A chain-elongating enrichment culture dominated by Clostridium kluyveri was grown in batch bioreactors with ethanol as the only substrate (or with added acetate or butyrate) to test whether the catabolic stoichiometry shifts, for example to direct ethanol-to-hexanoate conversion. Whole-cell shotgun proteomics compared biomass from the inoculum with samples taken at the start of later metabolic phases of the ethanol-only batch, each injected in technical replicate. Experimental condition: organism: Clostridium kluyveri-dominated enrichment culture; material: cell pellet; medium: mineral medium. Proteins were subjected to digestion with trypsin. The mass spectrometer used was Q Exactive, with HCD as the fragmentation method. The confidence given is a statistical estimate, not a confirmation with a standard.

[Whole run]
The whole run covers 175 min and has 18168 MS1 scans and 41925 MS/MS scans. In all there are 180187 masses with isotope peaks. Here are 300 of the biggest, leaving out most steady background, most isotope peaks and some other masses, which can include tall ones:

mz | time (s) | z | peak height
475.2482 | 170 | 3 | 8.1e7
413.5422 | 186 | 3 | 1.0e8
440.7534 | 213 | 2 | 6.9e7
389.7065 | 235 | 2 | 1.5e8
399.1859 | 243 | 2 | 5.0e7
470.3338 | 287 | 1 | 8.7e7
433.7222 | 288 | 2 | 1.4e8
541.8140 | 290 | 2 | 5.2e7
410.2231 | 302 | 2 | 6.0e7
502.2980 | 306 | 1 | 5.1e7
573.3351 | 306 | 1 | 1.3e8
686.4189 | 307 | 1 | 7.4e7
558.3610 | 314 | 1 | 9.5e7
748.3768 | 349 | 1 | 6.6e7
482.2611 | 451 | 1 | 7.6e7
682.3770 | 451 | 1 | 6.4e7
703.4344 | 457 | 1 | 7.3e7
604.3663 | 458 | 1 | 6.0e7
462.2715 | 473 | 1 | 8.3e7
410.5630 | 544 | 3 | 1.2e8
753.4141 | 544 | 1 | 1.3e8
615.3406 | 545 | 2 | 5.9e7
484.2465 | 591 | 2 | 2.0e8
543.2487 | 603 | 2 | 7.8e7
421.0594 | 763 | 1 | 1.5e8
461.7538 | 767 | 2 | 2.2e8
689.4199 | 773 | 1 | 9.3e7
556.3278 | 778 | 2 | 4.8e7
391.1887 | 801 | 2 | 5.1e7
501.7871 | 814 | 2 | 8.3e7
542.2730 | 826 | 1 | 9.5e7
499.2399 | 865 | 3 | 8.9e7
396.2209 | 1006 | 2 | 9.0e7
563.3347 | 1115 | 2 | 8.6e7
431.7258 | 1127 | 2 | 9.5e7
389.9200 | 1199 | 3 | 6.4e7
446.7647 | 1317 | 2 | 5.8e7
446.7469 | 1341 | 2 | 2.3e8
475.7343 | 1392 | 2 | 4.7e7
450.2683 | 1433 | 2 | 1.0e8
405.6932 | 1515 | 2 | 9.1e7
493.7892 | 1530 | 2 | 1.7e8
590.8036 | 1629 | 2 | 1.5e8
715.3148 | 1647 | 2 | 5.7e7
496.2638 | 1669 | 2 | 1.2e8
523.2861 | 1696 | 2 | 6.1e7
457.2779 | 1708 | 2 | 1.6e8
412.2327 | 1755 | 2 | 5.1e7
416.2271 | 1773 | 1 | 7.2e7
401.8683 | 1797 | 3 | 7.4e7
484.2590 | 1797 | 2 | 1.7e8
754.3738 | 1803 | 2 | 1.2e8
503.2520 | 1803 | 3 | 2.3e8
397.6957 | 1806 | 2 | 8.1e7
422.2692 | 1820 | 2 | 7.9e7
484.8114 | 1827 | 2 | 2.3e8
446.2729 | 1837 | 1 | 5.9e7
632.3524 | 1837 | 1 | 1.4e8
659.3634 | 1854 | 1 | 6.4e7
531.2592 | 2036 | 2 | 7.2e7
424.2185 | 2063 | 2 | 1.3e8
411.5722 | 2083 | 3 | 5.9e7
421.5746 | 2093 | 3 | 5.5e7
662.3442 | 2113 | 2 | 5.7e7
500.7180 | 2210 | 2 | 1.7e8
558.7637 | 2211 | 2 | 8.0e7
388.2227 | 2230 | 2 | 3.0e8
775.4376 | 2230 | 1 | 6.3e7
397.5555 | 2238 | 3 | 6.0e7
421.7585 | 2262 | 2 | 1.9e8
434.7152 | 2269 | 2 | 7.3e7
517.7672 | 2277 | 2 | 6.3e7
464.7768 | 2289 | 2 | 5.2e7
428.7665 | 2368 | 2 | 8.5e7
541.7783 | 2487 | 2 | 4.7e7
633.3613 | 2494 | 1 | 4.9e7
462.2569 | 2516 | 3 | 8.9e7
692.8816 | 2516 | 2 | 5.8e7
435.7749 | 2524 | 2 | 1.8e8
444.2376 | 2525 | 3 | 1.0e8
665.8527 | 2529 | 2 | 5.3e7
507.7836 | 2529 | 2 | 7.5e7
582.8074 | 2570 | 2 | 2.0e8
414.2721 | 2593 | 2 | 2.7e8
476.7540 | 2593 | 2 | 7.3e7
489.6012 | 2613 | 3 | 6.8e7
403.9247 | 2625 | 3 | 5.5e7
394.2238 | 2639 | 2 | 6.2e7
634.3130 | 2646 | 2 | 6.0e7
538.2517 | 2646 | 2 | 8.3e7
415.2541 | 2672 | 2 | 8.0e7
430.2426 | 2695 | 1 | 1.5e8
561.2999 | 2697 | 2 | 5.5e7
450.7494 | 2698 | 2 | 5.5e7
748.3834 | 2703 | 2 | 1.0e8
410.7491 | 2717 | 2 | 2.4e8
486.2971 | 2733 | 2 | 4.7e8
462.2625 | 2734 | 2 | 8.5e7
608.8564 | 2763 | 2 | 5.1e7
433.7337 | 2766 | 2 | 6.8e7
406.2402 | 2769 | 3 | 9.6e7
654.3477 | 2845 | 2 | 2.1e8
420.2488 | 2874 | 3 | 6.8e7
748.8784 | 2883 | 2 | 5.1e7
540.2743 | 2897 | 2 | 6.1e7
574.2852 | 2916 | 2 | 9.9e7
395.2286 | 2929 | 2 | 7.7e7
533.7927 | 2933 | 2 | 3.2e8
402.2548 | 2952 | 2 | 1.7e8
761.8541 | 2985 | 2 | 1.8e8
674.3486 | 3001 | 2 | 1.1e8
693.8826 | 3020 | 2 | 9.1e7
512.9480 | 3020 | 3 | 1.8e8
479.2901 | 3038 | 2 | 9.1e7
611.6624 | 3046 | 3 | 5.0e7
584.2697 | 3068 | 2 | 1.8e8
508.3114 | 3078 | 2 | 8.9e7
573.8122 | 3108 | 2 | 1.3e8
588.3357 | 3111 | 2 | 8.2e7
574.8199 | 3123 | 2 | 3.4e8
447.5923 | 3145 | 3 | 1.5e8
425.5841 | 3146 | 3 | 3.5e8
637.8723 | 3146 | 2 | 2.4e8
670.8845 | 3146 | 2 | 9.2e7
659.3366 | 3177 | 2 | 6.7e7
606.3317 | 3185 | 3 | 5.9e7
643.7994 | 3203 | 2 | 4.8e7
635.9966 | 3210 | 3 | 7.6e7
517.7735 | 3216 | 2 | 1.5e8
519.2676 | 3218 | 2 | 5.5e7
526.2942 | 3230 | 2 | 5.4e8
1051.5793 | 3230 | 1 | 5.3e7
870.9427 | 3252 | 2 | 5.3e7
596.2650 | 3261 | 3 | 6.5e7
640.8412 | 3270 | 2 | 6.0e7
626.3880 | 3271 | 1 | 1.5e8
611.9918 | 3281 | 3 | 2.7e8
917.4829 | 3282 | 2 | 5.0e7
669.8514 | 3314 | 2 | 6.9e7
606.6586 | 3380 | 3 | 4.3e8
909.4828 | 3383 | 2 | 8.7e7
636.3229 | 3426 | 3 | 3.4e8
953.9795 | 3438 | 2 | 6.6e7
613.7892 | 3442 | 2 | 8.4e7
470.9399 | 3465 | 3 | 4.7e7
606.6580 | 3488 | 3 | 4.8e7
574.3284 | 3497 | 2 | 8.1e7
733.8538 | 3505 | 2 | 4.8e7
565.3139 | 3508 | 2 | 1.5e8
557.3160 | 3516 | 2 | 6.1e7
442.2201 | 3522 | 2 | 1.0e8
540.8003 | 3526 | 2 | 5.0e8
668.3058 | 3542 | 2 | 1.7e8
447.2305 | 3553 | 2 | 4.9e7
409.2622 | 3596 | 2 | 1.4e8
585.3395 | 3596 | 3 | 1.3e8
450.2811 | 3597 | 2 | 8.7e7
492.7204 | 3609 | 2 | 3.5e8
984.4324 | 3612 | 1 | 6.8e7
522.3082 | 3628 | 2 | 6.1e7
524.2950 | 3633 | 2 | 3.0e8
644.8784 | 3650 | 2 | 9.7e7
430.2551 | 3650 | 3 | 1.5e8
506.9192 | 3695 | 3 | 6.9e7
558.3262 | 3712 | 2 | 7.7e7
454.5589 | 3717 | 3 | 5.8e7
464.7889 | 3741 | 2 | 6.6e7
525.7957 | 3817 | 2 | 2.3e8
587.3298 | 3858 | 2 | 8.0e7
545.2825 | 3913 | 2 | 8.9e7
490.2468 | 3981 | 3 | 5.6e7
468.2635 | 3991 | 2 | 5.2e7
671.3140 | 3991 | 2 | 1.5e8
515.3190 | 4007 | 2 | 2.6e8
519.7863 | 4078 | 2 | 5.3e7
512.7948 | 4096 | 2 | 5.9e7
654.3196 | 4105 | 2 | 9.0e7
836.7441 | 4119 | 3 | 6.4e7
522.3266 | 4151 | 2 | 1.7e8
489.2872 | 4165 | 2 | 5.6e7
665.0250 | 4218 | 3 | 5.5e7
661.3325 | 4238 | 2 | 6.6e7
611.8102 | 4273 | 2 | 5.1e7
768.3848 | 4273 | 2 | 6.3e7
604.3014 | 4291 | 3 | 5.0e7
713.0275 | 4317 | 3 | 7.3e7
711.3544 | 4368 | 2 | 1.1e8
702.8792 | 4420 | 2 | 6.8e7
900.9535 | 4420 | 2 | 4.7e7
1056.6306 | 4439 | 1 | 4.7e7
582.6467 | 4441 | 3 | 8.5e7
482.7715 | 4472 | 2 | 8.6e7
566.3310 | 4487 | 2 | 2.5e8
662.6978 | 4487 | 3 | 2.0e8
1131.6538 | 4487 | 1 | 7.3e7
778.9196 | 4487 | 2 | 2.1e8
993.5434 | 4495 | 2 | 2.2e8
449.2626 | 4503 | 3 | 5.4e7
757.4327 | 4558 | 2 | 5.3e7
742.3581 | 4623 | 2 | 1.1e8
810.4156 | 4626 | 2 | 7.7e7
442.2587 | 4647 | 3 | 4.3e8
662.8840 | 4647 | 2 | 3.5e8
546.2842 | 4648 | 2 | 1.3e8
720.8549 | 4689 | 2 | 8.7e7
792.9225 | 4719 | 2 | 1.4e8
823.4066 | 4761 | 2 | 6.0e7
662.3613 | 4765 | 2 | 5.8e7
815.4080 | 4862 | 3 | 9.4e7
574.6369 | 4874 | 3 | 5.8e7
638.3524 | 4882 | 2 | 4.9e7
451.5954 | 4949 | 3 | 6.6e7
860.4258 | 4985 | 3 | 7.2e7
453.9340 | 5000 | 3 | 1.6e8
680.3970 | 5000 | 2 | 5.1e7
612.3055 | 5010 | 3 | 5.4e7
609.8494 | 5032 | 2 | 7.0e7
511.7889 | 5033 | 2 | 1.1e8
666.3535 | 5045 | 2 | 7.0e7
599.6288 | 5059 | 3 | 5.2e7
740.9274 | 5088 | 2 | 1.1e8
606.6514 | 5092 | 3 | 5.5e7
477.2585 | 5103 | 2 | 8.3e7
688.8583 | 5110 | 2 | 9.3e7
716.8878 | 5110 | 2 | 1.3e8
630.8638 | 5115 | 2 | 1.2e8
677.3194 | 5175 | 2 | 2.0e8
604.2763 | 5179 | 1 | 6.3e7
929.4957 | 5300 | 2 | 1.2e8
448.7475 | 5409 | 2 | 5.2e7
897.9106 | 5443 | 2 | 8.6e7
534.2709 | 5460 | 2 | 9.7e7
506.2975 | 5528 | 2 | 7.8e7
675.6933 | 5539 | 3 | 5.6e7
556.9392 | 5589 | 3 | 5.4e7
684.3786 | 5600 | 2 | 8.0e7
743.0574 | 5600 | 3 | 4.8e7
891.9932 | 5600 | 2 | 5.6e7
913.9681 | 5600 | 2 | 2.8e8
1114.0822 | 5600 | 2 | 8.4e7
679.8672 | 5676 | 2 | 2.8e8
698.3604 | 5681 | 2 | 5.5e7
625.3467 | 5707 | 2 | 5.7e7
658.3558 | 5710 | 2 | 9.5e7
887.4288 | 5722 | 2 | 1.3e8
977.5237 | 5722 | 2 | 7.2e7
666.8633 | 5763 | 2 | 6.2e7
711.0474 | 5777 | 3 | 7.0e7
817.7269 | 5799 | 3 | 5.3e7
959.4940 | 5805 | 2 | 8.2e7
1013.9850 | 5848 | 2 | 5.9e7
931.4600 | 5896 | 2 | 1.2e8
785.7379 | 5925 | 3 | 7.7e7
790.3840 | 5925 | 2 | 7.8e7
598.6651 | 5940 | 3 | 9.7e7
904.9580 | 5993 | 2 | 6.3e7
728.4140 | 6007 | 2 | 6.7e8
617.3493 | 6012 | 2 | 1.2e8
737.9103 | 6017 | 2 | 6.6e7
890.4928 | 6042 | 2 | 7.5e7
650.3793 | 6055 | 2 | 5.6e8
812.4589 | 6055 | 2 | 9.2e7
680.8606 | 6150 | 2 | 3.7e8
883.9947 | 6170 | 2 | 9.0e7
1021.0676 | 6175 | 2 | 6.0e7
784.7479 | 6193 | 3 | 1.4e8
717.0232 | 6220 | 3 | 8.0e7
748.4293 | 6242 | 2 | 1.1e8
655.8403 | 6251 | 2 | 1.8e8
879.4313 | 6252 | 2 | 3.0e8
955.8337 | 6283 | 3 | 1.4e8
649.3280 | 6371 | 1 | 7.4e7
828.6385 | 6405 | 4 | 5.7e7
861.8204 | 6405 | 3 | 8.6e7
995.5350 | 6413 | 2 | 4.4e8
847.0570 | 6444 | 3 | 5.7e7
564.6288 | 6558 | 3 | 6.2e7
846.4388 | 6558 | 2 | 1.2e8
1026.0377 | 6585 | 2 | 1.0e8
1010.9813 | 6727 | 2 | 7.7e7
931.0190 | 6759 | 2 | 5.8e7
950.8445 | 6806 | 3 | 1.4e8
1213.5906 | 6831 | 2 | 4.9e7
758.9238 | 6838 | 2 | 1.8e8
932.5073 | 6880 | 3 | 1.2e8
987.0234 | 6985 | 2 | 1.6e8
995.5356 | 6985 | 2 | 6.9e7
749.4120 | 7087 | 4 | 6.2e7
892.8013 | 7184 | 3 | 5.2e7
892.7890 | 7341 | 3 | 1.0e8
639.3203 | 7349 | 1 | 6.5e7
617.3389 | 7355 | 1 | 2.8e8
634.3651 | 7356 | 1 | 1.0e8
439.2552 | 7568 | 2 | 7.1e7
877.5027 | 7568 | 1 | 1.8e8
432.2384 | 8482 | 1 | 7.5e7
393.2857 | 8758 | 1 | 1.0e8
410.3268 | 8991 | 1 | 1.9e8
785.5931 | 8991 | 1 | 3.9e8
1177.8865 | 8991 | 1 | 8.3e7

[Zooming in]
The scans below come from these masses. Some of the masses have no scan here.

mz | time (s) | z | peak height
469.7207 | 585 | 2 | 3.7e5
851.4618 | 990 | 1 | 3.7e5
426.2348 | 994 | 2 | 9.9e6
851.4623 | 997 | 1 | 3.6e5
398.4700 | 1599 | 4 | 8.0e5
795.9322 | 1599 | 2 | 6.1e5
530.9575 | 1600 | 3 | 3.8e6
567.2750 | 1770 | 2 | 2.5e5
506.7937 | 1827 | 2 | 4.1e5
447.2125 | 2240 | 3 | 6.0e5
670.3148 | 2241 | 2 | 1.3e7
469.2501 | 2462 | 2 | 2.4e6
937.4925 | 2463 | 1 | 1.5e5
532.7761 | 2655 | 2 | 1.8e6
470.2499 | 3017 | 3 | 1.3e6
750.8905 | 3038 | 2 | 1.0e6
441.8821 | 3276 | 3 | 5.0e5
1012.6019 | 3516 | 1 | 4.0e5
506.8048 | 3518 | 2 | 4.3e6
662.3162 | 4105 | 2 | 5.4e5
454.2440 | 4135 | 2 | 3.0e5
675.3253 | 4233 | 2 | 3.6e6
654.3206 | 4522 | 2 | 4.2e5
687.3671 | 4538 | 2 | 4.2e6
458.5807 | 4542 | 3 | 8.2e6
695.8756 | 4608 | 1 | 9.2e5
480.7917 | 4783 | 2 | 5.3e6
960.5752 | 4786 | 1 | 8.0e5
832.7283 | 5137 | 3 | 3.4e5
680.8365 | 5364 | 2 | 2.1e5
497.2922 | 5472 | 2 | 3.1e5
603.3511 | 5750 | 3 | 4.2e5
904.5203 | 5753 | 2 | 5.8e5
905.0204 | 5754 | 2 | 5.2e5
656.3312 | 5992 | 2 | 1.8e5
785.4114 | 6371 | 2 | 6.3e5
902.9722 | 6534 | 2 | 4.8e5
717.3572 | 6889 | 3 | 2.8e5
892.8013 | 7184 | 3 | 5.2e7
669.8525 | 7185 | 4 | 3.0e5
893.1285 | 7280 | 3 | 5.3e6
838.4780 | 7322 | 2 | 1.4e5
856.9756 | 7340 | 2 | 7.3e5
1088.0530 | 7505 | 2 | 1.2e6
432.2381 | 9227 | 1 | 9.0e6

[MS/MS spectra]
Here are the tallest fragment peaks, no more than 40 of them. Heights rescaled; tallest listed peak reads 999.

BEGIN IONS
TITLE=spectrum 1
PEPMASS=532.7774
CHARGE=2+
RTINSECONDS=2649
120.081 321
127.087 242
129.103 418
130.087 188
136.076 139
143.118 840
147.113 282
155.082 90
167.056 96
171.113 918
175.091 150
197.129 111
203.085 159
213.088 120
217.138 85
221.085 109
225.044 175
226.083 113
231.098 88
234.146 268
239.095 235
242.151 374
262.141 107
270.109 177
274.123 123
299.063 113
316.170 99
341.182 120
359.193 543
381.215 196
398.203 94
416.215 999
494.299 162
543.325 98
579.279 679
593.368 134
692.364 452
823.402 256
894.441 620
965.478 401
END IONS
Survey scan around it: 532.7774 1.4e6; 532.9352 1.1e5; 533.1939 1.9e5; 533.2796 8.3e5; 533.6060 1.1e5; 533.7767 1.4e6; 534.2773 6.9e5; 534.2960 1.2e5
Candidates:
- VAAM[Oxidation]LFGPDK - firm, 99%
Assignments: 120.08 is immonium F, 127.09 is int. GP-CO, 129.10 is y1-H2O, 130.09 is y1-NH3, 143.12 is a2, 147.11 is y1, 155.08 is int. GP, 171.11 is b2, 213.09 is int. PD, 242.15 is b3, 262.14 is y2, 270.11 is int. GPD, 341.18 is y3-H2O, 359.19 is y3, 398.20 is y4-H2O, 416.22 is y4, 823.40 is y7, 894.44 is y8, 965.48 is y9

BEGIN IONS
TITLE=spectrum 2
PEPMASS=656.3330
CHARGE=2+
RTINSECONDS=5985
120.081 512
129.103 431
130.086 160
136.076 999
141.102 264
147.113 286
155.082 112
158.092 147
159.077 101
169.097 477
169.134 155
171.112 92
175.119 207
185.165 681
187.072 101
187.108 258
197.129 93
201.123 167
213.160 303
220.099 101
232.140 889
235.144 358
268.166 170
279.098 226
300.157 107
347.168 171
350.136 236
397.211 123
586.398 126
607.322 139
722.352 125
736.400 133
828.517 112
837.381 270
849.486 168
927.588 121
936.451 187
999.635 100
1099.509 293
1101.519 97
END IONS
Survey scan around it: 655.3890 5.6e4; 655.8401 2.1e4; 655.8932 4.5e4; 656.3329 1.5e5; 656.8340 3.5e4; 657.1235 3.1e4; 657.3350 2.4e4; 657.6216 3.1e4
Candidates:
- LVYVDDIFN[Deamidated]GR - firm, 99%
Assignments: 120.08 is immonium F, 136.08 is immonium Y, 158.09 is y1-NH3, 175.12 is y1, 185.17 is a2, 213.16 is b2, 232.14 is y2, 347.17 is y3, 607.32 is y5, 722.35 is y6, 837.38 is y7, 936.45 is y8, 1099.51 is y9

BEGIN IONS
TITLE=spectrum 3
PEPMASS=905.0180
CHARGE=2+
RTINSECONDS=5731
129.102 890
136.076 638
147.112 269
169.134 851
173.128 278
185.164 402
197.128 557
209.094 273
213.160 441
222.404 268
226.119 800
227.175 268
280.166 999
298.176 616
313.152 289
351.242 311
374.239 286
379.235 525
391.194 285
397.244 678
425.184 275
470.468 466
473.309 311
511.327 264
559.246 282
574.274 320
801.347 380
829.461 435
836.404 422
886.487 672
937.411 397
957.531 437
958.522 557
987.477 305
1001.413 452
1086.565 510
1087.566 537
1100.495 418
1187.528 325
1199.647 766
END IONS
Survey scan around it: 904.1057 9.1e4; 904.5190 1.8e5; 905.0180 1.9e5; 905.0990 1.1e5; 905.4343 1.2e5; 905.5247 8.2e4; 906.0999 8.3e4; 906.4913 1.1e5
Candidates:
- VIPVTVIEAGPC[Carbamidomethyl]VVVQK via the M+1 peak - firm, 99%
Assignments: 129.10 is y1-H2O, 147.11 is y1, 185.16 is a2, 213.16 is b2, 226.12 is int. AGP, 280.17 is int. PVT-H2O, 298.18 is int. PVT, 374.24 is y3, 397.24 is int. PVTV, 473.31 is y4, 829.46 is y7, 886.49 is y8, 957.53 is y9, 1086.57 is y10, 1087.57 is y10+i, 1199.65 is y11

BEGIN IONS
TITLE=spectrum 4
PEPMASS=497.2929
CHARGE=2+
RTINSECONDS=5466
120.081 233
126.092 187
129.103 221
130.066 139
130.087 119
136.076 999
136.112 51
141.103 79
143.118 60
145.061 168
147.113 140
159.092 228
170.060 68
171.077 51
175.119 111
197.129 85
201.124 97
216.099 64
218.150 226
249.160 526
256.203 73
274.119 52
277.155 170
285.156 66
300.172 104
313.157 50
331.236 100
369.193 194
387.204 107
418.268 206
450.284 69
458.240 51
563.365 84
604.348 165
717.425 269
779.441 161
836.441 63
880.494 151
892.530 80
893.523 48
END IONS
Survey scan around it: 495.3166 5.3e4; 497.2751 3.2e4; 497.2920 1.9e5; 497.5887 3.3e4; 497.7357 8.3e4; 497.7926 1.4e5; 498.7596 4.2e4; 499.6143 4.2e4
Candidates:
- IYLWSIAK - firm, 99%
Assignments: 129.10 is y1-H2O, 130.09 is y1-NH3, 136.08 is immonium Y, 147.11 is y1, 159.09 is immonium W, 201.12 is y2-NH3, 218.15 is y2, 249.16 is a2, 274.12 is int. WS, 277.16 is b2, 300.17 is int. LW, 331.24 is y3, 369.19 is int. LWS-H2O, 387.20 is int. LWS, 418.27 is y4, 458.24 is int. WSIA, 604.35 is y5, 717.43 is y6, 880.49 is y7

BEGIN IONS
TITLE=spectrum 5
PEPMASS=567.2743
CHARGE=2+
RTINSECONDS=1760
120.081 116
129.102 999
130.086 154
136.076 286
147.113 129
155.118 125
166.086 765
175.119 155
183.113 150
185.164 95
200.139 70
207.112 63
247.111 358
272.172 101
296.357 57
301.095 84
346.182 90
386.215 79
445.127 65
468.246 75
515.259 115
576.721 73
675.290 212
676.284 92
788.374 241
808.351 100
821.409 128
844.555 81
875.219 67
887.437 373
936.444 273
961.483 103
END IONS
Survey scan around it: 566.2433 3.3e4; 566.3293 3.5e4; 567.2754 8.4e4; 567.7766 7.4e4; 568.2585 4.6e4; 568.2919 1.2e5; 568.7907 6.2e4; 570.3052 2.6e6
Candidates:
- VM[Oxidation]VIC[Carbamidomethyl]ENPR - firm, 99%
Assignments: 175.12 is y1, 183.11 is b2-CH4SO, 247.11 is b2, 272.17 is y2, 346.18 is b3, 386.22 is y3, 515.26 is y4, 675.29 is y5, 788.37 is y6, 887.44 is y7

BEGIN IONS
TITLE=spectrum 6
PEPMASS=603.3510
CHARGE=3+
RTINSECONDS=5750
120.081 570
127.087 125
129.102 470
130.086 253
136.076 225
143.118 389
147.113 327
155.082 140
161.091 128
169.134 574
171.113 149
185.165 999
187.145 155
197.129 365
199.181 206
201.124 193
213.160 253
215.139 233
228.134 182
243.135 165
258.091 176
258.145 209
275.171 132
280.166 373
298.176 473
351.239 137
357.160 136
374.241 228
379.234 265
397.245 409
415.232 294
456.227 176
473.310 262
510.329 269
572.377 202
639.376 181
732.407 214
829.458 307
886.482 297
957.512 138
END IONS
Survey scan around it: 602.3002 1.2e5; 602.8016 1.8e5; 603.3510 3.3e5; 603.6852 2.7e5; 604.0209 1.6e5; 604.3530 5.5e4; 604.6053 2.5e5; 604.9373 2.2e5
Candidates:
- VIPVTVIEAGPC[Carbamidomethyl]VVVQK - firm, 99%
Assignments: 129.10 is y1-H2O, 130.09 is y1-NH3, 147.11 is y1, 185.17 is a2, 213.16 is b2, 258.15 is y2-NH3, 275.17 is y2, 280.17 is int. PVT-H2O, 298.18 is int. PVT, 357.16 is int. PC[Carbamidomethyl]V, 374.24 is y3, 397.25 is int. PVTV, 415.23 is y7^2, 456.23 is int. PC[Carbamidomethyl]VV, 473.31 is y4, 510.33 is b5, 572.38 is y5, 639.38 is int. PVTVIE, 732.41 is y6, 829.46 is y7, 886.48 is y8, 957.51 is y9

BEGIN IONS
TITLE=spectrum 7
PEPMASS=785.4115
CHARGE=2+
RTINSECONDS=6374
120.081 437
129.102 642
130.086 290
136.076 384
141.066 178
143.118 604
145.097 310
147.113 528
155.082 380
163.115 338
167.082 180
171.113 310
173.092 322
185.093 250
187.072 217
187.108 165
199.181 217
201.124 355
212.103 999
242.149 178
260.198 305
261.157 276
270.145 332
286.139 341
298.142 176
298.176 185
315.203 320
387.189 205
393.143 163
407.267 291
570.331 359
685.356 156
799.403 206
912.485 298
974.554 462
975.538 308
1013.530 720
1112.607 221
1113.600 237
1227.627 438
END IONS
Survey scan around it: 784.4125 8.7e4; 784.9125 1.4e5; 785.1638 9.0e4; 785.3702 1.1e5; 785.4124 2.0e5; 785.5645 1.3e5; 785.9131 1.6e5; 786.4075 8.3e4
Candidates:
- ATGIDVTLNDYFIK - firm, 99%
Assignments: 120.08 is immonium F, 129.10 is y1-H2O, 130.09 is y1-NH3, 136.08 is immonium Y, 143.12 is int. GI-CO, 145.10 is a2, 147.11 is y1, 155.08 is b2-H2O, 171.11 is int. GI, 173.09 is b2, 201.12 is int. VT, 212.10 is b3-H2O, 260.20 is y2, 286.14 is int. GID, 387.19 is int. TGID, 393.14 is int. NDY, 407.27 is y3, 570.33 is y4, 685.36 is y5, 799.40 is y6, 912.49 is y7, 1013.53 is y8, 1112.61 is y9, 1227.63 is y10

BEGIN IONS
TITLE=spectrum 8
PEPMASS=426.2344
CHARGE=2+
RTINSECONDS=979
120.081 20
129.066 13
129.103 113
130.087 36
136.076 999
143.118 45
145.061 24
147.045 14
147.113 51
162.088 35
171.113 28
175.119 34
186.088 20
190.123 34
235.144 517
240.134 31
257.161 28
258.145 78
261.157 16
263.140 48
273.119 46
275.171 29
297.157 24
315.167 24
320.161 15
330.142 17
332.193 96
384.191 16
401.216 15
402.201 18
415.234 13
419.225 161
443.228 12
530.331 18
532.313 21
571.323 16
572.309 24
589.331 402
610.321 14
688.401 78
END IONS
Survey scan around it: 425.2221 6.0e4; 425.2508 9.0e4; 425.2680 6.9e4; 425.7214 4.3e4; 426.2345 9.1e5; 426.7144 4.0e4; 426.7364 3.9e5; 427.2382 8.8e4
Candidates:
- YVGISGQK - firm, 99%
Assignments: 129.10 is y1-H2O, 130.09 is y1-NH3, 136.08 is immonium Y, 143.12 is int. GI-CO, 145.06 is int. SG, 147.11 is y1, 171.11 is int. GI, 186.09 is int. GQ, 235.14 is a2, 257.16 is y2-H2O, 258.15 is y2-NH3, 263.14 is b2, 273.12 is int. SGQ, 275.17 is y2, 315.17 is y3-NH3, 320.16 is b3, 332.19 is y3, 401.22 is y4-H2O, 402.20 is y4-NH3, 415.23 is b4-H2O, 419.23 is y4, 532.31 is y5, 571.32 is y6-H2O, 572.31 is y6-NH3, 589.33 is y6, 688.40 is y7

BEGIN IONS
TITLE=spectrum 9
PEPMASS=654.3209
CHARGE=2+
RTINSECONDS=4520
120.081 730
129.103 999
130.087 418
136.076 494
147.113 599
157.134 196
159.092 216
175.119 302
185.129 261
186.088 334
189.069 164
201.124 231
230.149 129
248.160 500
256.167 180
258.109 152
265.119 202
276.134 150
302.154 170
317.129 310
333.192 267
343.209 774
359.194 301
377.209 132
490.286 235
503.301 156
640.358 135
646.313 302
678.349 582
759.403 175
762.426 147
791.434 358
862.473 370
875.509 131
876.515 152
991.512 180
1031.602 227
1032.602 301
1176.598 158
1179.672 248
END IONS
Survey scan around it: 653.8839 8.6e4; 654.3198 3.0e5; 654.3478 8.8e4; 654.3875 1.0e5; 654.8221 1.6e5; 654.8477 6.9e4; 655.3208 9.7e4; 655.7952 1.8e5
Candidates:
- MGQEALGMIETK - firm, 99%
Assignments: 129.10 is y1-H2O, 130.09 is y1-NH3, 147.11 is y1, 189.07 is b2, 230.15 is y2-H2O, 248.16 is y2, 302.15 is int. LGM, 317.13 is b3, 359.19 is y3-H2O, 377.21 is y3, 490.29 is y4, 678.35 is y6, 791.43 is y7, 862.47 is y8, 991.51 is y9, 1176.60 is y11

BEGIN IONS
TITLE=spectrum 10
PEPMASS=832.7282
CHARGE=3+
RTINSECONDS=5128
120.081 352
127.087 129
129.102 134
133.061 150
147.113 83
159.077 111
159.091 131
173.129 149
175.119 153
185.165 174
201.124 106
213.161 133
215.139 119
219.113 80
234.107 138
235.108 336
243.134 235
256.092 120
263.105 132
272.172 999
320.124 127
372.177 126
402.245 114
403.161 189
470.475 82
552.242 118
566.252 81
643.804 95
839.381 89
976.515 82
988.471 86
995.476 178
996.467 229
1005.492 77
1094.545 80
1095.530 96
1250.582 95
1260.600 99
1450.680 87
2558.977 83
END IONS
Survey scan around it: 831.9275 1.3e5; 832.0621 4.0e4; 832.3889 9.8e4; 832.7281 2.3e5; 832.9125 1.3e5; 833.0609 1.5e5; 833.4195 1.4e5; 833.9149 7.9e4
Candidates:
- DFGTVTAGSSNINHVGVC[Carbamidomethyl]YNNLR via the M+1 peak - good, 90%
Assignments: 120.08 is immonium F, 175.12 is y1, 235.11 is a2, 263.11 is b2, 320.12 is b3, 402.25 is y3, 403.16 is b4-H2O, 839.38 is y6, 988.47 is y18^2, 995.48 is y8, 1094.55 is y9

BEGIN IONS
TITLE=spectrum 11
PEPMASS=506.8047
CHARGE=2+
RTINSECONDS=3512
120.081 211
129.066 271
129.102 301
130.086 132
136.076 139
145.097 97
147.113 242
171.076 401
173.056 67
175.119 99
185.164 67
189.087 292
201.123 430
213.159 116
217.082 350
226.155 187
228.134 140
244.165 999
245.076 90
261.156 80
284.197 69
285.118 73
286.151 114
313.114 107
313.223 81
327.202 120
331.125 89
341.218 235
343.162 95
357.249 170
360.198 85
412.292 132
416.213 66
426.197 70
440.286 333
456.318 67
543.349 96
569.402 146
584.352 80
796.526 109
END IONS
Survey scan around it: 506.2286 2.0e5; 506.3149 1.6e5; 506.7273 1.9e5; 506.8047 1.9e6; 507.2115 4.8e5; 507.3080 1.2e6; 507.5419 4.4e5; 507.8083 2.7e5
Candidates:
- TN[Deamidated]GGIIVIPK - firm, 98%
Assignments: 129.10 is y1-H2O, 130.09 is y1-NH3, 147.11 is y1, 189.09 is a2, 217.08 is b2, 226.16 is y2-H2O, 228.13 is int. GGI, 244.17 is y2, 284.20 is int. GII, 313.11 is b4-H2O, 331.13 is b4, 341.22 is int. GGII, 343.16 is int. N[Deamidated]GGI, 357.25 is y3, 426.20 is b5-H2O, 456.32 is y4, 569.40 is y5, 796.53 is y8

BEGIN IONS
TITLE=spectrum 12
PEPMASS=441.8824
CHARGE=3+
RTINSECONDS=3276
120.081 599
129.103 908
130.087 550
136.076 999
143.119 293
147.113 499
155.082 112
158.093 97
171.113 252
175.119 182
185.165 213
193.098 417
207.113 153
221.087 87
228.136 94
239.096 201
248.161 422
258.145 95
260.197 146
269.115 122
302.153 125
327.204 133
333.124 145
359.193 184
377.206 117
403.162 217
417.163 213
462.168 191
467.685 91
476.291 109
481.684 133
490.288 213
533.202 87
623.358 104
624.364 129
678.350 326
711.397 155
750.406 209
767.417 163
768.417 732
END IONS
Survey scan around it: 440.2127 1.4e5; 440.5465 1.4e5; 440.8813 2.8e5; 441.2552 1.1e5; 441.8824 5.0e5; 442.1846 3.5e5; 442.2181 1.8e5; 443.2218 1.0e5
Relative to scan 9, this peptide measures about 16.00 Da heavier. Recurring here: scan 9's y1, y2, y3, y4 and y6. Moved by the same mass: scan 9's b3 to 333.12.
Candidates:
- M[Oxidation]GQEALGMIETK - firm, 99%
Assignments: 129.10 is y1-H2O, 130.09 is y1-NH3, 147.11 is y1, 248.16 is y2, 302.15 is int. LGM, 333.12 is b3, 359.19 is y3-H2O, 377.21 is y3, 462.17 is b4, 490.29 is y4, 533.20 is b5, 678.35 is y6

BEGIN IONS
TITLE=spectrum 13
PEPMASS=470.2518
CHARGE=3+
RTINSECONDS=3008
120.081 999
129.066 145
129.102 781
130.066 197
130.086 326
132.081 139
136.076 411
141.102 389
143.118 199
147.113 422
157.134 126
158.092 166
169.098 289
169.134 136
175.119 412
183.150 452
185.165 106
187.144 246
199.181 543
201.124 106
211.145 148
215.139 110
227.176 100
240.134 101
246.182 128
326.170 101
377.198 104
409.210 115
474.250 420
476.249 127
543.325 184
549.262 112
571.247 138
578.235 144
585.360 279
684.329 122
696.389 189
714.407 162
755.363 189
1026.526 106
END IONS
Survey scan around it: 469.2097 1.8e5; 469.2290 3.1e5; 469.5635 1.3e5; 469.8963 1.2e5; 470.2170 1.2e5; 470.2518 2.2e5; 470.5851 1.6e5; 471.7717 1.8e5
Candidates: unidentified

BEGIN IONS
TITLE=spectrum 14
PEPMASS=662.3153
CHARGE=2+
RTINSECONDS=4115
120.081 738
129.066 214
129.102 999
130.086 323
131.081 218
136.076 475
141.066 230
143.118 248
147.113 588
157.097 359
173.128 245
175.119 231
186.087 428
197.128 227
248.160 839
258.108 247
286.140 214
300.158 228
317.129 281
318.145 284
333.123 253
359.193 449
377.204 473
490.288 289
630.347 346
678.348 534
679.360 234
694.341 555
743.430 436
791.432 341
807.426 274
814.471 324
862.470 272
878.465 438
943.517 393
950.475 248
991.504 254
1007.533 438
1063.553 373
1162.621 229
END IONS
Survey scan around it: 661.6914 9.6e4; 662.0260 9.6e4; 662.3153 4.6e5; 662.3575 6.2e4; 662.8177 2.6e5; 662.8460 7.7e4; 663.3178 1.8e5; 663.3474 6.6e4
Same neutral mass as scan 12, in a different charge state, but 14 min later. Shared peaks include that scan's b3, y1, y2, y3, y4 and y6.
Candidates:
- M[Oxidation]GQEALGMIETK - good, 95%
Assignments: 129.10 is y1-H2O, 130.09 is y1-NH3, 141.07 is b2-CH4SO, 147.11 is y1, 248.16 is y2, 333.12 is b3, 359.19 is y3-H2O, 377.20 is y3, 490.29 is y4, 678.35 is y6, 791.43 is y7, 862.47 is y8, 991.50 is y9

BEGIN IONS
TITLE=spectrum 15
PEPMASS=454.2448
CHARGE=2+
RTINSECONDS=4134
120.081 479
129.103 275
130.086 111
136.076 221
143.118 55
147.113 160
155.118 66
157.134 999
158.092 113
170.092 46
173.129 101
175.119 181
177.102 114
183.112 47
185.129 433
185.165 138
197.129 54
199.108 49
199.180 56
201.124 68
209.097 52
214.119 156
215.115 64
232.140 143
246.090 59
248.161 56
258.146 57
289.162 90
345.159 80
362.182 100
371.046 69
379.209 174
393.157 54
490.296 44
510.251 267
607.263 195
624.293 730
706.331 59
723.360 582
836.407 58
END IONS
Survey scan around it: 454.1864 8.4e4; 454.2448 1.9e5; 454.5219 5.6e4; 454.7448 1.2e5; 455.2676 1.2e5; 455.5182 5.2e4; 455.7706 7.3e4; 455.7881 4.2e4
Candidates:
- ALVNMFGR - firm, 99%
Assignments: 120.08 is immonium F, 157.13 is a2, 158.09 is y1-NH3, 175.12 is y1, 185.13 is b2, 214.12 is int. VN, 215.12 is y2-NH3, 232.14 is y2, 246.09 is int. NM, 345.16 is int. VNM, 362.18 is y6^2, 379.21 is y3, 393.16 is int. NMF, 510.25 is y4, 607.26 is y5-NH3, 624.29 is y5, 706.33 is y6-NH3, 723.36 is y6

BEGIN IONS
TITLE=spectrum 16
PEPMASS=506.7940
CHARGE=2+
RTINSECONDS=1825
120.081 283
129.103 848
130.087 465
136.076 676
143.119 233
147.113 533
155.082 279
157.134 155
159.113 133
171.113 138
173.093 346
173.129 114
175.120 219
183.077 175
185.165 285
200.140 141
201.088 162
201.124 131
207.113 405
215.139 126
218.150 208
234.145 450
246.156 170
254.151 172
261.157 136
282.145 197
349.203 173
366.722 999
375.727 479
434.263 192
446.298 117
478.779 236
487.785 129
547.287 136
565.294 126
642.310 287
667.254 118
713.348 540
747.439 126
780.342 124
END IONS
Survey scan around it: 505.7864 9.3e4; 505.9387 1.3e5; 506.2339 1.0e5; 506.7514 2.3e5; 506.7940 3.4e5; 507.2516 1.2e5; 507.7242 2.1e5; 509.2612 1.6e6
Candidates: no reliable match

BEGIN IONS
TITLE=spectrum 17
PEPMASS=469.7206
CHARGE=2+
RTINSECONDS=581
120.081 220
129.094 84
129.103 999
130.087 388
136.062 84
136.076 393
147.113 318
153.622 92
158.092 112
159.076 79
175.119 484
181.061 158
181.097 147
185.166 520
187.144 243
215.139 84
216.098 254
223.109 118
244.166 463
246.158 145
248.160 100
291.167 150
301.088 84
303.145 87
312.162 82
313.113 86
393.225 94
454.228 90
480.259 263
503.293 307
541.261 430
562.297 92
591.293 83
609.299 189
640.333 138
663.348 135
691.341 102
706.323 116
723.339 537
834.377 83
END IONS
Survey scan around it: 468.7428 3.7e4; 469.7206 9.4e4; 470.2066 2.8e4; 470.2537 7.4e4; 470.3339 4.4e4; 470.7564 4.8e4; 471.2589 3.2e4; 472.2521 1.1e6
Candidates:
- SQNESFAR - firm, 99%
Assignments: 120.08 is immonium F, 158.09 is y1-NH3, 175.12 is y1, 216.10 is b2, 246.16 is y2, 313.11 is b3-NH3, 393.23 is y3, 480.26 is y4, 591.29 is y5-H2O, 609.30 is y5, 706.32 is y6-NH3, 723.34 is y6, 834.38 is y7-NH3

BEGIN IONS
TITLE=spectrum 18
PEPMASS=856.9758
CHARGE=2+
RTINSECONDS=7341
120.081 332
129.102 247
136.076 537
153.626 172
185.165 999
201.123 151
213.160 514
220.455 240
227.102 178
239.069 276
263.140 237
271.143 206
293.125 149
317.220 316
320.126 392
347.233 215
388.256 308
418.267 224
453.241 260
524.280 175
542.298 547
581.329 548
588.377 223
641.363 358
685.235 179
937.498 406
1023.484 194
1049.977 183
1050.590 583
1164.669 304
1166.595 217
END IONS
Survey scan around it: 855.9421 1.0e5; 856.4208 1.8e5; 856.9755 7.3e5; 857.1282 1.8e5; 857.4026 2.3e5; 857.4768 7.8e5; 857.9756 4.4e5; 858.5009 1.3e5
Candidates:
- VISSYIIDQIYASLK - good, 90%
Assignments: 129.10 is y1-H2O, 136.08 is immonium Y, 185.17 is a2, 201.12 is int. IS, 213.16 is b2, 347.23 is y3, 418.27 is y4, 581.33 is y5, 937.50 is y8, 1050.59 is y9

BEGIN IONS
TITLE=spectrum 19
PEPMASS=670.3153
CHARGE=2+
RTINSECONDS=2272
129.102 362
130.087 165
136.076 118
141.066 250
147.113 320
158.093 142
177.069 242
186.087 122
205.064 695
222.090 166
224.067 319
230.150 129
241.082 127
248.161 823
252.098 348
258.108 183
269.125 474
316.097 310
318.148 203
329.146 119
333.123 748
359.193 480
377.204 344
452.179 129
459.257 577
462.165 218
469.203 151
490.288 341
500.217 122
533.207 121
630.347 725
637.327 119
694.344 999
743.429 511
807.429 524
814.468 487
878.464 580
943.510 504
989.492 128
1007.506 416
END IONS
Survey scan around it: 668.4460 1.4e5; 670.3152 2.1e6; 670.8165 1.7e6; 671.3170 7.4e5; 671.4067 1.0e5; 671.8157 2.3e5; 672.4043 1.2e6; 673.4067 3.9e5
Compared with scan 12, this peptide measures about 15.99 Da heavier. The peaks in common include scan 12's b3, b4, b5, y1, y2, y3 and y4. Shifted by that mass: scan 12's y6 to 694.34.
Candidates:
- M[Oxidation]GQEALGM[Oxidation]IETK - firm, 99%
Assignments: 129.10 is y1-H2O, 130.09 is y1-NH3, 141.07 is b2-CH4SO, 147.11 is y1, 158.09 is int. GQ-CO, 177.07 is a2, 186.09 is int. GQ, 205.06 is b2, 230.15 is y2-H2O, 248.16 is y2, 258.11 is int. QE, 269.13 is b3-CH4SO, 316.10 is b3-NH3, 318.15 is int. LGM[Oxidation], 329.15 is int. QEA, 333.12 is b3, 359.19 is y3-H2O, 377.20 is y3, 462.17 is b4, 469.20 is b5-CH4SO, 490.29 is y4, 533.21 is b5, 630.35 is y6-CH4SO, 637.33 is y5, 694.34 is y6, 743.43 is y7-CH4SO, 807.43 is y7, 814.47 is y8-CH4SO, 878.46 is y8, 943.51 is y9-CH4SO, 989.49 is y9-H2O, 1007.51 is y9

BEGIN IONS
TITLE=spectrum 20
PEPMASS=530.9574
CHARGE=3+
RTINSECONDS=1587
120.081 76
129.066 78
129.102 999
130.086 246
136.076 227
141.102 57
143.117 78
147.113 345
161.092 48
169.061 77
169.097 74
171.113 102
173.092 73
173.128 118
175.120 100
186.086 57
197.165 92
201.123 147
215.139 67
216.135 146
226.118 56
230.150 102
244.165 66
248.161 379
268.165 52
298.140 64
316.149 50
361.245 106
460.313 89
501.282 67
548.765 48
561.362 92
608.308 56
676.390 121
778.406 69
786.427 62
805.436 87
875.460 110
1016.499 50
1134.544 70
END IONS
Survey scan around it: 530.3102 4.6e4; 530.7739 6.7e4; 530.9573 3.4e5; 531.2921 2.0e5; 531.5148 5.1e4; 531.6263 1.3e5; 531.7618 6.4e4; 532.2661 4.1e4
Candidates:
- KLSKEEAEDTVITK - firm, 99%
Assignments: 129.10 is y1-H2O, 130.09 is y1-NH3, 147.11 is y1, 230.15 is y2-H2O, 248.16 is y2, 298.14 is int. DTV-H2O, 316.15 is int. DTV, 361.25 is y3, 460.31 is y4, 561.36 is y5, 676.39 is y6, 786.43 is b7, 805.44 is y7, 1134.54 is y10

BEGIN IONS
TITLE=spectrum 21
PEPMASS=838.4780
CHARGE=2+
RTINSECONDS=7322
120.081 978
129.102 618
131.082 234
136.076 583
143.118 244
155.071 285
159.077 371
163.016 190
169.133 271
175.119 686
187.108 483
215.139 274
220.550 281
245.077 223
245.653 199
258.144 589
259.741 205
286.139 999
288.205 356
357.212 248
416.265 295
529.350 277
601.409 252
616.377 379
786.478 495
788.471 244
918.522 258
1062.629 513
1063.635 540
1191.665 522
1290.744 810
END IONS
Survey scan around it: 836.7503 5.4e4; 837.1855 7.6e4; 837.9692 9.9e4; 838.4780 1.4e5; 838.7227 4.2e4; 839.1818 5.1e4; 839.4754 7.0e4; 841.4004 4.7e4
Candidates:
- DGIVVEYLNAVTILR via the M+1 peak - firm, 99%
Assignments: 136.08 is immonium Y, 175.12 is y1, 215.14 is int. TI, 258.14 is a3, 286.14 is b3, 288.21 is y2, 601.41 is y5, 786.48 is y7, 1062.63 is y9, 1063.64 is y9+i, 1191.67 is y10, 1290.74 is y11

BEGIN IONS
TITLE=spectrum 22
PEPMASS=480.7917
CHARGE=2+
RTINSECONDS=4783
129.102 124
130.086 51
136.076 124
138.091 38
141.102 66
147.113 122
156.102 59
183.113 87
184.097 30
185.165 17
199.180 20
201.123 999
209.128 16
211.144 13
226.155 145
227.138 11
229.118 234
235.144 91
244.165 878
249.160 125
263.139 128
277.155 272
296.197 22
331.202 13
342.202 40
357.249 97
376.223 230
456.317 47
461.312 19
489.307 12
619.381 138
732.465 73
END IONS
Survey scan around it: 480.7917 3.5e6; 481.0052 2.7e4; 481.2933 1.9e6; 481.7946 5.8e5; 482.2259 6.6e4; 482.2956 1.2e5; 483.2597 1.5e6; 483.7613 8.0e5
Candidates:
- DLIYVIPK - firm, 99%
Assignments: 129.10 is y1-H2O, 130.09 is y1-NH3, 136.08 is immonium Y, 147.11 is y1, 201.12 is a2, 211.14 is int. IP, 226.16 is y2-H2O, 227.14 is y2-NH3, 229.12 is b2, 235.14 is int. YV-CO, 244.17 is y2, 249.16 is int. IY-CO, 263.14 is int. YV, 277.16 is int. IY, 342.20 is b3, 357.25 is y3, 376.22 is int. IYV, 456.32 is y4, 489.31 is int. LIYV, 619.38 is y5, 732.47 is y6

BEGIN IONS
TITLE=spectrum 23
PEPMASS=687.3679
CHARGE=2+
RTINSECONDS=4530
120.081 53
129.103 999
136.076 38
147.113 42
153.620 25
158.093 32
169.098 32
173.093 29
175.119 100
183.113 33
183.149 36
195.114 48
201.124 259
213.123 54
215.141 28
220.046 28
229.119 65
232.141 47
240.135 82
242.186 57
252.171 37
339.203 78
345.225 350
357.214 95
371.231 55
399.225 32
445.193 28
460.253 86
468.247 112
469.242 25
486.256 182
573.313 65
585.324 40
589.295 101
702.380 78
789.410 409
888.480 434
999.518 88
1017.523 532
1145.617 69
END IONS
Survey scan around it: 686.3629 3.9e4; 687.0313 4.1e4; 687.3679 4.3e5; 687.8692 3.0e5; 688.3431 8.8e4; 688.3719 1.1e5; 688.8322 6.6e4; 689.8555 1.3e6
Candidates:
- DLKEVSLEDLGR - firm, 99%
Assignments: 158.09 is y1-NH3, 175.12 is y1, 201.12 is a2, 229.12 is b2, 232.14 is y2, 242.19 is int. LK, 339.20 is b3-H2O, 345.23 is y3, 357.21 is b3, 371.23 is int. LKE, 445.19 is int. SLED, 460.25 is y4, 468.25 is b4-H2O, 486.26 is b4, 573.31 is y10^2, 585.32 is b5, 589.30 is y5, 702.38 is y6, 789.41 is y7, 888.48 is y8, 999.52 is y9-H2O, 1017.52 is y9, 1145.62 is y10

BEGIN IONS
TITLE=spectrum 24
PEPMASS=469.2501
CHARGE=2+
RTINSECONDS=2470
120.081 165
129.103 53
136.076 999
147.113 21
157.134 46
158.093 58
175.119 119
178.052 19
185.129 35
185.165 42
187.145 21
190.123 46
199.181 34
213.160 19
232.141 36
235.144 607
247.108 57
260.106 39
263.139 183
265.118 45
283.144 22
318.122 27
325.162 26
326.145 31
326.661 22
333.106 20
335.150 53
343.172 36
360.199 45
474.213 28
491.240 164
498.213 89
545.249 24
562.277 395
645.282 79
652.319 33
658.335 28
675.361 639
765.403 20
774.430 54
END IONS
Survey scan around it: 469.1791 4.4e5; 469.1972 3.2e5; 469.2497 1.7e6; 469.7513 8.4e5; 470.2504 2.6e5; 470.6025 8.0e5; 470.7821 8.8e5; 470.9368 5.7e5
Candidates:
- YVIAMQGR - firm, 99%
Assignments: 136.08 is immonium Y, 157.13 is int. IA-CO, 158.09 is y1-NH3, 175.12 is y1, 185.13 is int. IA, 185.17 is int. VI-CO, 213.16 is int. VI, 232.14 is y2, 235.14 is a2, 260.11 is int. MQ, 263.14 is b2, 343.17 is y3-NH3, 360.20 is y3, 474.21 is y4-NH3, 491.24 is y4, 545.25 is y5-NH3, 562.28 is y5, 658.34 is y6-NH3, 675.36 is y6, 774.43 is y7

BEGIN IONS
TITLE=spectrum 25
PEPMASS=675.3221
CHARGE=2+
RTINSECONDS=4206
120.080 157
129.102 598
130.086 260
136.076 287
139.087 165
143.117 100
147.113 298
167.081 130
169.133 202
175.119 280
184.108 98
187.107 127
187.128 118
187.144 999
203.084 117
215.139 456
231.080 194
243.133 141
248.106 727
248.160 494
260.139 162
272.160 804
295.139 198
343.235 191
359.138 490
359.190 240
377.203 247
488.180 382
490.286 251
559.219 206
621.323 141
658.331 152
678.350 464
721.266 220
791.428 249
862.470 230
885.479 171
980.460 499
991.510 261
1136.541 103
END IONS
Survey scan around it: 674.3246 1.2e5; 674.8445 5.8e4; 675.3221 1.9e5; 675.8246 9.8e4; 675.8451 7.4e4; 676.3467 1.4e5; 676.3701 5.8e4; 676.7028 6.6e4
Relative to scan 9, this peptide measures about 42.00 Da heavier. The peaks in common include that scan's y1, y2, y3, y4, y6, y7, y8 and y9. Shifted by that mass: scan 9's b3 to 359.14.
Candidates:
- [Acetyl]-MGQEALGMIETK - good, 90%
Assignments: 129.10 is y1-H2O, 130.09 is y1-NH3, 147.11 is y1, 203.08 is a2, 231.08 is b2, 248.16 is y2, 359.14 is b3, 359.19 is y3-H2O, 377.20 is y3, 488.18 is b4, 490.29 is y4, 559.22 is b5, 621.32 is y5, 678.35 is y6, 791.43 is y7, 862.47 is y8, 991.51 is y9

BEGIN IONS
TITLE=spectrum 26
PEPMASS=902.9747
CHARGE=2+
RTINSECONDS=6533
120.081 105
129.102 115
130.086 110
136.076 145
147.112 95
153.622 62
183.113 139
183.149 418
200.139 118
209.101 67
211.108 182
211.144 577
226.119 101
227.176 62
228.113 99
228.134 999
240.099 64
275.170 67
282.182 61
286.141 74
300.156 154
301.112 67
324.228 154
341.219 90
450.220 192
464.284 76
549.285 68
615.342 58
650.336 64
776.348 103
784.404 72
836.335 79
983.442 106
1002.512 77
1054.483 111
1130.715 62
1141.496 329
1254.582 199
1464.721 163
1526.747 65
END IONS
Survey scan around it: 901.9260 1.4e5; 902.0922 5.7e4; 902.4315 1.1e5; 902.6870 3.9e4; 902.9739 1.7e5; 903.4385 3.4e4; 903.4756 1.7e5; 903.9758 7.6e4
Candidates:
- LNIPLISASMDTVTDSK - firm, 99%
Assignments: 129.10 is y1-H2O, 130.09 is y1-NH3, 147.11 is y1, 183.15 is int. IP-CO, 200.14 is a2, 211.11 is b2-NH3, 211.14 is int. IP, 227.18 is int. LI, 228.13 is b2, 324.23 is int. IPL, 341.22 is b3, 450.22 is y4, 549.29 is y5, 650.34 is y6, 983.44 is y9, 1054.48 is y10, 1141.50 is y11, 1254.58 is y12, 1464.72 is y14

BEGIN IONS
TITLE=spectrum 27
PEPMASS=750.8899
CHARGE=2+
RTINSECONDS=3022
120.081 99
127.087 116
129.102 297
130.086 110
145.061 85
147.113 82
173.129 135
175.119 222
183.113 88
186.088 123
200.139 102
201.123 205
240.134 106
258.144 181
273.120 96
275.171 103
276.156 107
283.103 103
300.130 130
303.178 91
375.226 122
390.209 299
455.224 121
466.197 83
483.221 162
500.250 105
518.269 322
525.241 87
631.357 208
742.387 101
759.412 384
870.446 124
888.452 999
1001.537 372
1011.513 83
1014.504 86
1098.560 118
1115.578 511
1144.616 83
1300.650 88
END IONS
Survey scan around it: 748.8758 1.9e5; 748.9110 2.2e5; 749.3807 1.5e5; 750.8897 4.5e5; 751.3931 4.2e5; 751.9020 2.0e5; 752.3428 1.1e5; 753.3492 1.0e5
Candidates:
- LSGQNIEQLQSGAR - firm, 99%
Assignments: 145.06 is int. SG, 173.13 is a2, 175.12 is y1, 183.11 is b2-H2O, 186.09 is int. GQ, 201.12 is b2, 240.13 is b3-H2O, 258.14 is b3, 273.12 is int. SGQ, 300.13 is int. GQN, 303.18 is y3, 390.21 is y4, 483.22 is b5-NH3, 500.25 is b5, 518.27 is y5, 631.36 is y6, 759.41 is y7, 888.45 is y8, 1001.54 is y9, 1098.56 is y10-NH3, 1115.58 is y10, 1300.65 is y12

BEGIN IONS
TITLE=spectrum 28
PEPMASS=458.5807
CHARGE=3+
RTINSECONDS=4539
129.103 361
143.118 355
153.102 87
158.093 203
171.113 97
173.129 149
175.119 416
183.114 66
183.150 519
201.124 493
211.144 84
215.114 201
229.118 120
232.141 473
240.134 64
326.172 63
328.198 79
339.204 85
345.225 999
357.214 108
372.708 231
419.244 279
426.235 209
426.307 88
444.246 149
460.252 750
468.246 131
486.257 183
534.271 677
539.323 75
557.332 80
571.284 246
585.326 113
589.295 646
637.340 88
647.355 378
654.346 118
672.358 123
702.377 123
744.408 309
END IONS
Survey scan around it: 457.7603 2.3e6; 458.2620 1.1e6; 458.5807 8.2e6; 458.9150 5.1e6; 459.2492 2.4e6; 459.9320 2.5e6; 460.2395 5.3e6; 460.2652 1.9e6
The same neutral mass as scan 23, in a different charge state and at about the same time. Recurring here: scan 23's b4, b5, y1, y2, y3, y4, y5 and y6.
Candidates:
- DLKEVSLEDLGR - firm, 99%
Assignments: 143.12 is int. LG-CO, 158.09 is y1-NH3, 171.11 is int. LG, 175.12 is y1, 201.12 is a2, 215.11 is y2-NH3, 229.12 is b2, 232.14 is y2, 328.20 is y3-NH3, 339.20 is b3-H2O, 345.23 is y3, 357.21 is b3, 444.25 is int. KEVS, 460.25 is y4, 468.25 is b4-H2O, 486.26 is b4, 557.33 is a5, 571.28 is y5-H2O, 585.33 is b5, 589.30 is y5, 654.35 is b6-H2O, 672.36 is b6, 702.38 is y6

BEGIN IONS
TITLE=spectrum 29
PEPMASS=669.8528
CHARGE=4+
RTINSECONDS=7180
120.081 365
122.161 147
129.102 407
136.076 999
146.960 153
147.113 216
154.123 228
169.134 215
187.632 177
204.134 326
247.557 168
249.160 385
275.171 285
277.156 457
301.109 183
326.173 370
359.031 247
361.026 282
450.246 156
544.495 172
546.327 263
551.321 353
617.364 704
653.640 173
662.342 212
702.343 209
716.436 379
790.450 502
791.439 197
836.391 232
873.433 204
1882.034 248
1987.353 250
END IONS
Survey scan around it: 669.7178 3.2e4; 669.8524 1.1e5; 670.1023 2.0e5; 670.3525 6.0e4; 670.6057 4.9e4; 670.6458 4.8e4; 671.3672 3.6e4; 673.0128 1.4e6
Candidates:
- LYVANASPATPDNLYADALVASALAGK - good, 90%
Assignments: 129.10 is y1-H2O, 136.08 is immonium Y, 147.11 is y1, 204.13 is y2, 249.16 is a2, 275.17 is y3, 277.16 is b2, 546.33 is y6, 617.36 is y7, 702.34 is b7-NH3, 716.44 is y8

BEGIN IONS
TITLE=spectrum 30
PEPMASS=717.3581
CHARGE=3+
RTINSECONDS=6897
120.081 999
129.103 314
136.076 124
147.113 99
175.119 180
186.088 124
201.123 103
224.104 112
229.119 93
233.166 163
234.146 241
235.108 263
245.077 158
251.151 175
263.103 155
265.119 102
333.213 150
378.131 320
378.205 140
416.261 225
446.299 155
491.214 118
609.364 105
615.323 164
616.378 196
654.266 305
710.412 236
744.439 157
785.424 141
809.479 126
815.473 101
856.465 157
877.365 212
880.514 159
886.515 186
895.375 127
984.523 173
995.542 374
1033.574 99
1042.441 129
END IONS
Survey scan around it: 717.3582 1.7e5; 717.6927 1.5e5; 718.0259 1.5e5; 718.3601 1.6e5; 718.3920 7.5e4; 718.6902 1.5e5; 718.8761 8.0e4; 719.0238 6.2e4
Candidates:
- IHQDC[Carbamidomethyl]PGSFLDAVTYLVSK - firm, 99%
Assignments: 120.08 is immonium F, 129.10 is y1-H2O, 136.08 is immonium Y, 147.11 is y1, 201.12 is int. VT, 229.12 is int. LD, 234.15 is y2, 235.11 is int. SF, 251.15 is b2, 265.12 is int. TY, 333.21 is y3, 378.21 is int. TYL, 446.30 is y4, 609.36 is y5, 654.27 is b5, 710.41 is y6, 809.48 is y7, 877.37 is b8-H2O, 880.51 is y8, 895.38 is b8, 995.54 is y9, 1042.44 is b9

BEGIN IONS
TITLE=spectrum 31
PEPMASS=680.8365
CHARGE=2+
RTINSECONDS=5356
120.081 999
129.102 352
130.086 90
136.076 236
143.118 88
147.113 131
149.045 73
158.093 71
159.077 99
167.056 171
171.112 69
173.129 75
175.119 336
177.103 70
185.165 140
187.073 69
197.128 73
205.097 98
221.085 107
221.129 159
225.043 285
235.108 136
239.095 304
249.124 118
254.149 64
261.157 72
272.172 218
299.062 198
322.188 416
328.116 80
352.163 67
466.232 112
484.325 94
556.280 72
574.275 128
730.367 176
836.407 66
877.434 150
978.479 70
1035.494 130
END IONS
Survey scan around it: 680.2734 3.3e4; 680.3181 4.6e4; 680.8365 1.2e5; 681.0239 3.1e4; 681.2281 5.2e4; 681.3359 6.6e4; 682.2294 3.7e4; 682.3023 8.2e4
Candidates:
- [Gln->pyro-Glu]-QTIGTFGVHDFR - firm, 99%
Assignments: 120.08 is immonium F, 143.12 is int. IG-CO, 158.09 is y1-NH3, 159.08 is int. GT, 171.11 is int. IG, 175.12 is y1, 177.10 is int. FG-CO, 205.10 is int. FG, 221.13 is int. TF-CO, 249.12 is int. TF, 322.19 is y2, 352.16 is int. VHD, 466.23 is b5-H2O, 574.28 is y4, 730.37 is y6, 877.43 is y7, 978.48 is y8, 1035.49 is y9

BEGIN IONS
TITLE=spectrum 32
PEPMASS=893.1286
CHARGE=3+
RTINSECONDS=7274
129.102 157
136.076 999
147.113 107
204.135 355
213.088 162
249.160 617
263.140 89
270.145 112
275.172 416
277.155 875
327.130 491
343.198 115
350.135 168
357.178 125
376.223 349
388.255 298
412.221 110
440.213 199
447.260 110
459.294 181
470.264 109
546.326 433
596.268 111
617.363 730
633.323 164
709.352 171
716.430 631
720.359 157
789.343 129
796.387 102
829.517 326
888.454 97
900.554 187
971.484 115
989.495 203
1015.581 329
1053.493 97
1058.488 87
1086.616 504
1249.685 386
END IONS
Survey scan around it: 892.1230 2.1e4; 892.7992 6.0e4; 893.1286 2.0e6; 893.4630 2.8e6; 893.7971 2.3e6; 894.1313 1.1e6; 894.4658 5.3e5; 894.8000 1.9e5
Compared with scan 29, this peptide measures about 0.98 Da heavier. Shared peaks include scan 29's b2, y1, y2, y3, y6, y7 and y8.
Candidates:
- LYVAN[Deamidated]ASPATPDNLYADALVASALAGK - good, 95%
Assignments: 129.10 is y1-H2O, 136.08 is immonium Y, 147.11 is y1, 204.14 is y2, 213.09 is int. PD, 249.16 is a2, 263.14 is int. YV, 270.15 is int. PAT, 275.17 is y3, 277.16 is b2, 327.13 is int. PDN, 343.20 is int. ASAL, 350.14 is int. YAD, 357.18 is int. VAN[Deamidated]A, 376.22 is b3, 388.26 is y4, 440.21 is int. PDNL, 447.26 is b4, 459.29 is y5, 546.33 is y6, 596.27 is int. PATPDN, 617.36 is y7, 633.32 is b6, 716.43 is y8, 720.36 is b7, 829.52 is y9, 888.45 is b9, 900.55 is y10, 971.48 is b10-H2O, 989.50 is b10, 1015.58 is y11, 1086.62 is y12, 1249.69 is y13

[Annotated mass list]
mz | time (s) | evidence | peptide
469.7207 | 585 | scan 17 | SQNESFAR
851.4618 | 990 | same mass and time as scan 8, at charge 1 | YVGISGQK
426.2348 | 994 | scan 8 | YVGISGQK
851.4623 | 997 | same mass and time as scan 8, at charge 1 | YVGISGQK
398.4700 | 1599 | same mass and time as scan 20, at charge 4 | KLSKEEAEDTVITK
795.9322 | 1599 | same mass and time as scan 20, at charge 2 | KLSKEEAEDTVITK
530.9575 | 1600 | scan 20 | KLSKEEAEDTVITK
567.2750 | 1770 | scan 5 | VM[Oxidation]VIC[Carbamidomethyl]ENPR
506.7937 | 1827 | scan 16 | unknown
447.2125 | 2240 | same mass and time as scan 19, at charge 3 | M[Oxidation]GQEALGM[Oxidation]IETK
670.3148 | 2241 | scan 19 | M[Oxidation]GQEALGM[Oxidation]IETK
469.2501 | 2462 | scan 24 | YVIAMQGR
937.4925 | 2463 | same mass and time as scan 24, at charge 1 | YVIAMQGR
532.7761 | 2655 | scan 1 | VAAM[Oxidation]LFGPDK
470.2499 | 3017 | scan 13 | unknown
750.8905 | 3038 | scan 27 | LSGQNIEQLQSGAR
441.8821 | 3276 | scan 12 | M[Oxidation]GQEALGMIETK
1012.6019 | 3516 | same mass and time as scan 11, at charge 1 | TN[Deamidated]GGIIVIPK
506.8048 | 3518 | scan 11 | TN[Deamidated]GGIIVIPK
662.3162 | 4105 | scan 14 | M[Oxidation]GQEALGMIETK
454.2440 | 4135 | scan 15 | ALVNMFGR
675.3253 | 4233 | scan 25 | [Acetyl]-MGQEALGMIETK
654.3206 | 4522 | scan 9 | MGQEALGMIETK
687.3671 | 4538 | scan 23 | DLKEVSLEDLGR
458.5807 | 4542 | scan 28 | DLKEVSLEDLGR
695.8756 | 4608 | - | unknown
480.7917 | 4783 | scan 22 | DLIYVIPK
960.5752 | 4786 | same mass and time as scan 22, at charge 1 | DLIYVIPK
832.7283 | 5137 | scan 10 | DFGTVTAGSSNINHVGVC[Carbamidomethyl]YNNLR via the M+1 peak
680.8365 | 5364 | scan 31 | [Gln->pyro-Glu]-QTIGTFGVHDFR
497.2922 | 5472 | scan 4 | IYLWSIAK
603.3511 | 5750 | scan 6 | VIPVTVIEAGPC[Carbamidomethyl]VVVQK
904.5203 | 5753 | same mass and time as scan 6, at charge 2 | VIPVTVIEAGPC[Carbamidomethyl]VVVQK
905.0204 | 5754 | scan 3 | VIPVTVIEAGPC[Carbamidomethyl]VVVQK via the M+1 peak
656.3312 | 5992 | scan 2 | LVYVDDIFN[Deamidated]GR
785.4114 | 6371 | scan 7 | ATGIDVTLNDYFIK
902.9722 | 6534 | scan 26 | LNIPLISASMDTVTDSK
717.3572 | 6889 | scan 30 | IHQDC[Carbamidomethyl]PGSFLDAVTYLVSK
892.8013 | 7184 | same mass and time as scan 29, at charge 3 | LYVANASPATPDNLYADALVASALAGK
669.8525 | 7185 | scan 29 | LYVANASPATPDNLYADALVASALAGK
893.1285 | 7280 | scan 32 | LYVAN[Deamidated]ASPATPDNLYADALVASALAGK
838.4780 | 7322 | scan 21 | DGIVVEYLNAVTILR via the M+1 peak
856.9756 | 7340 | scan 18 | VISSYIIDQIYASLK
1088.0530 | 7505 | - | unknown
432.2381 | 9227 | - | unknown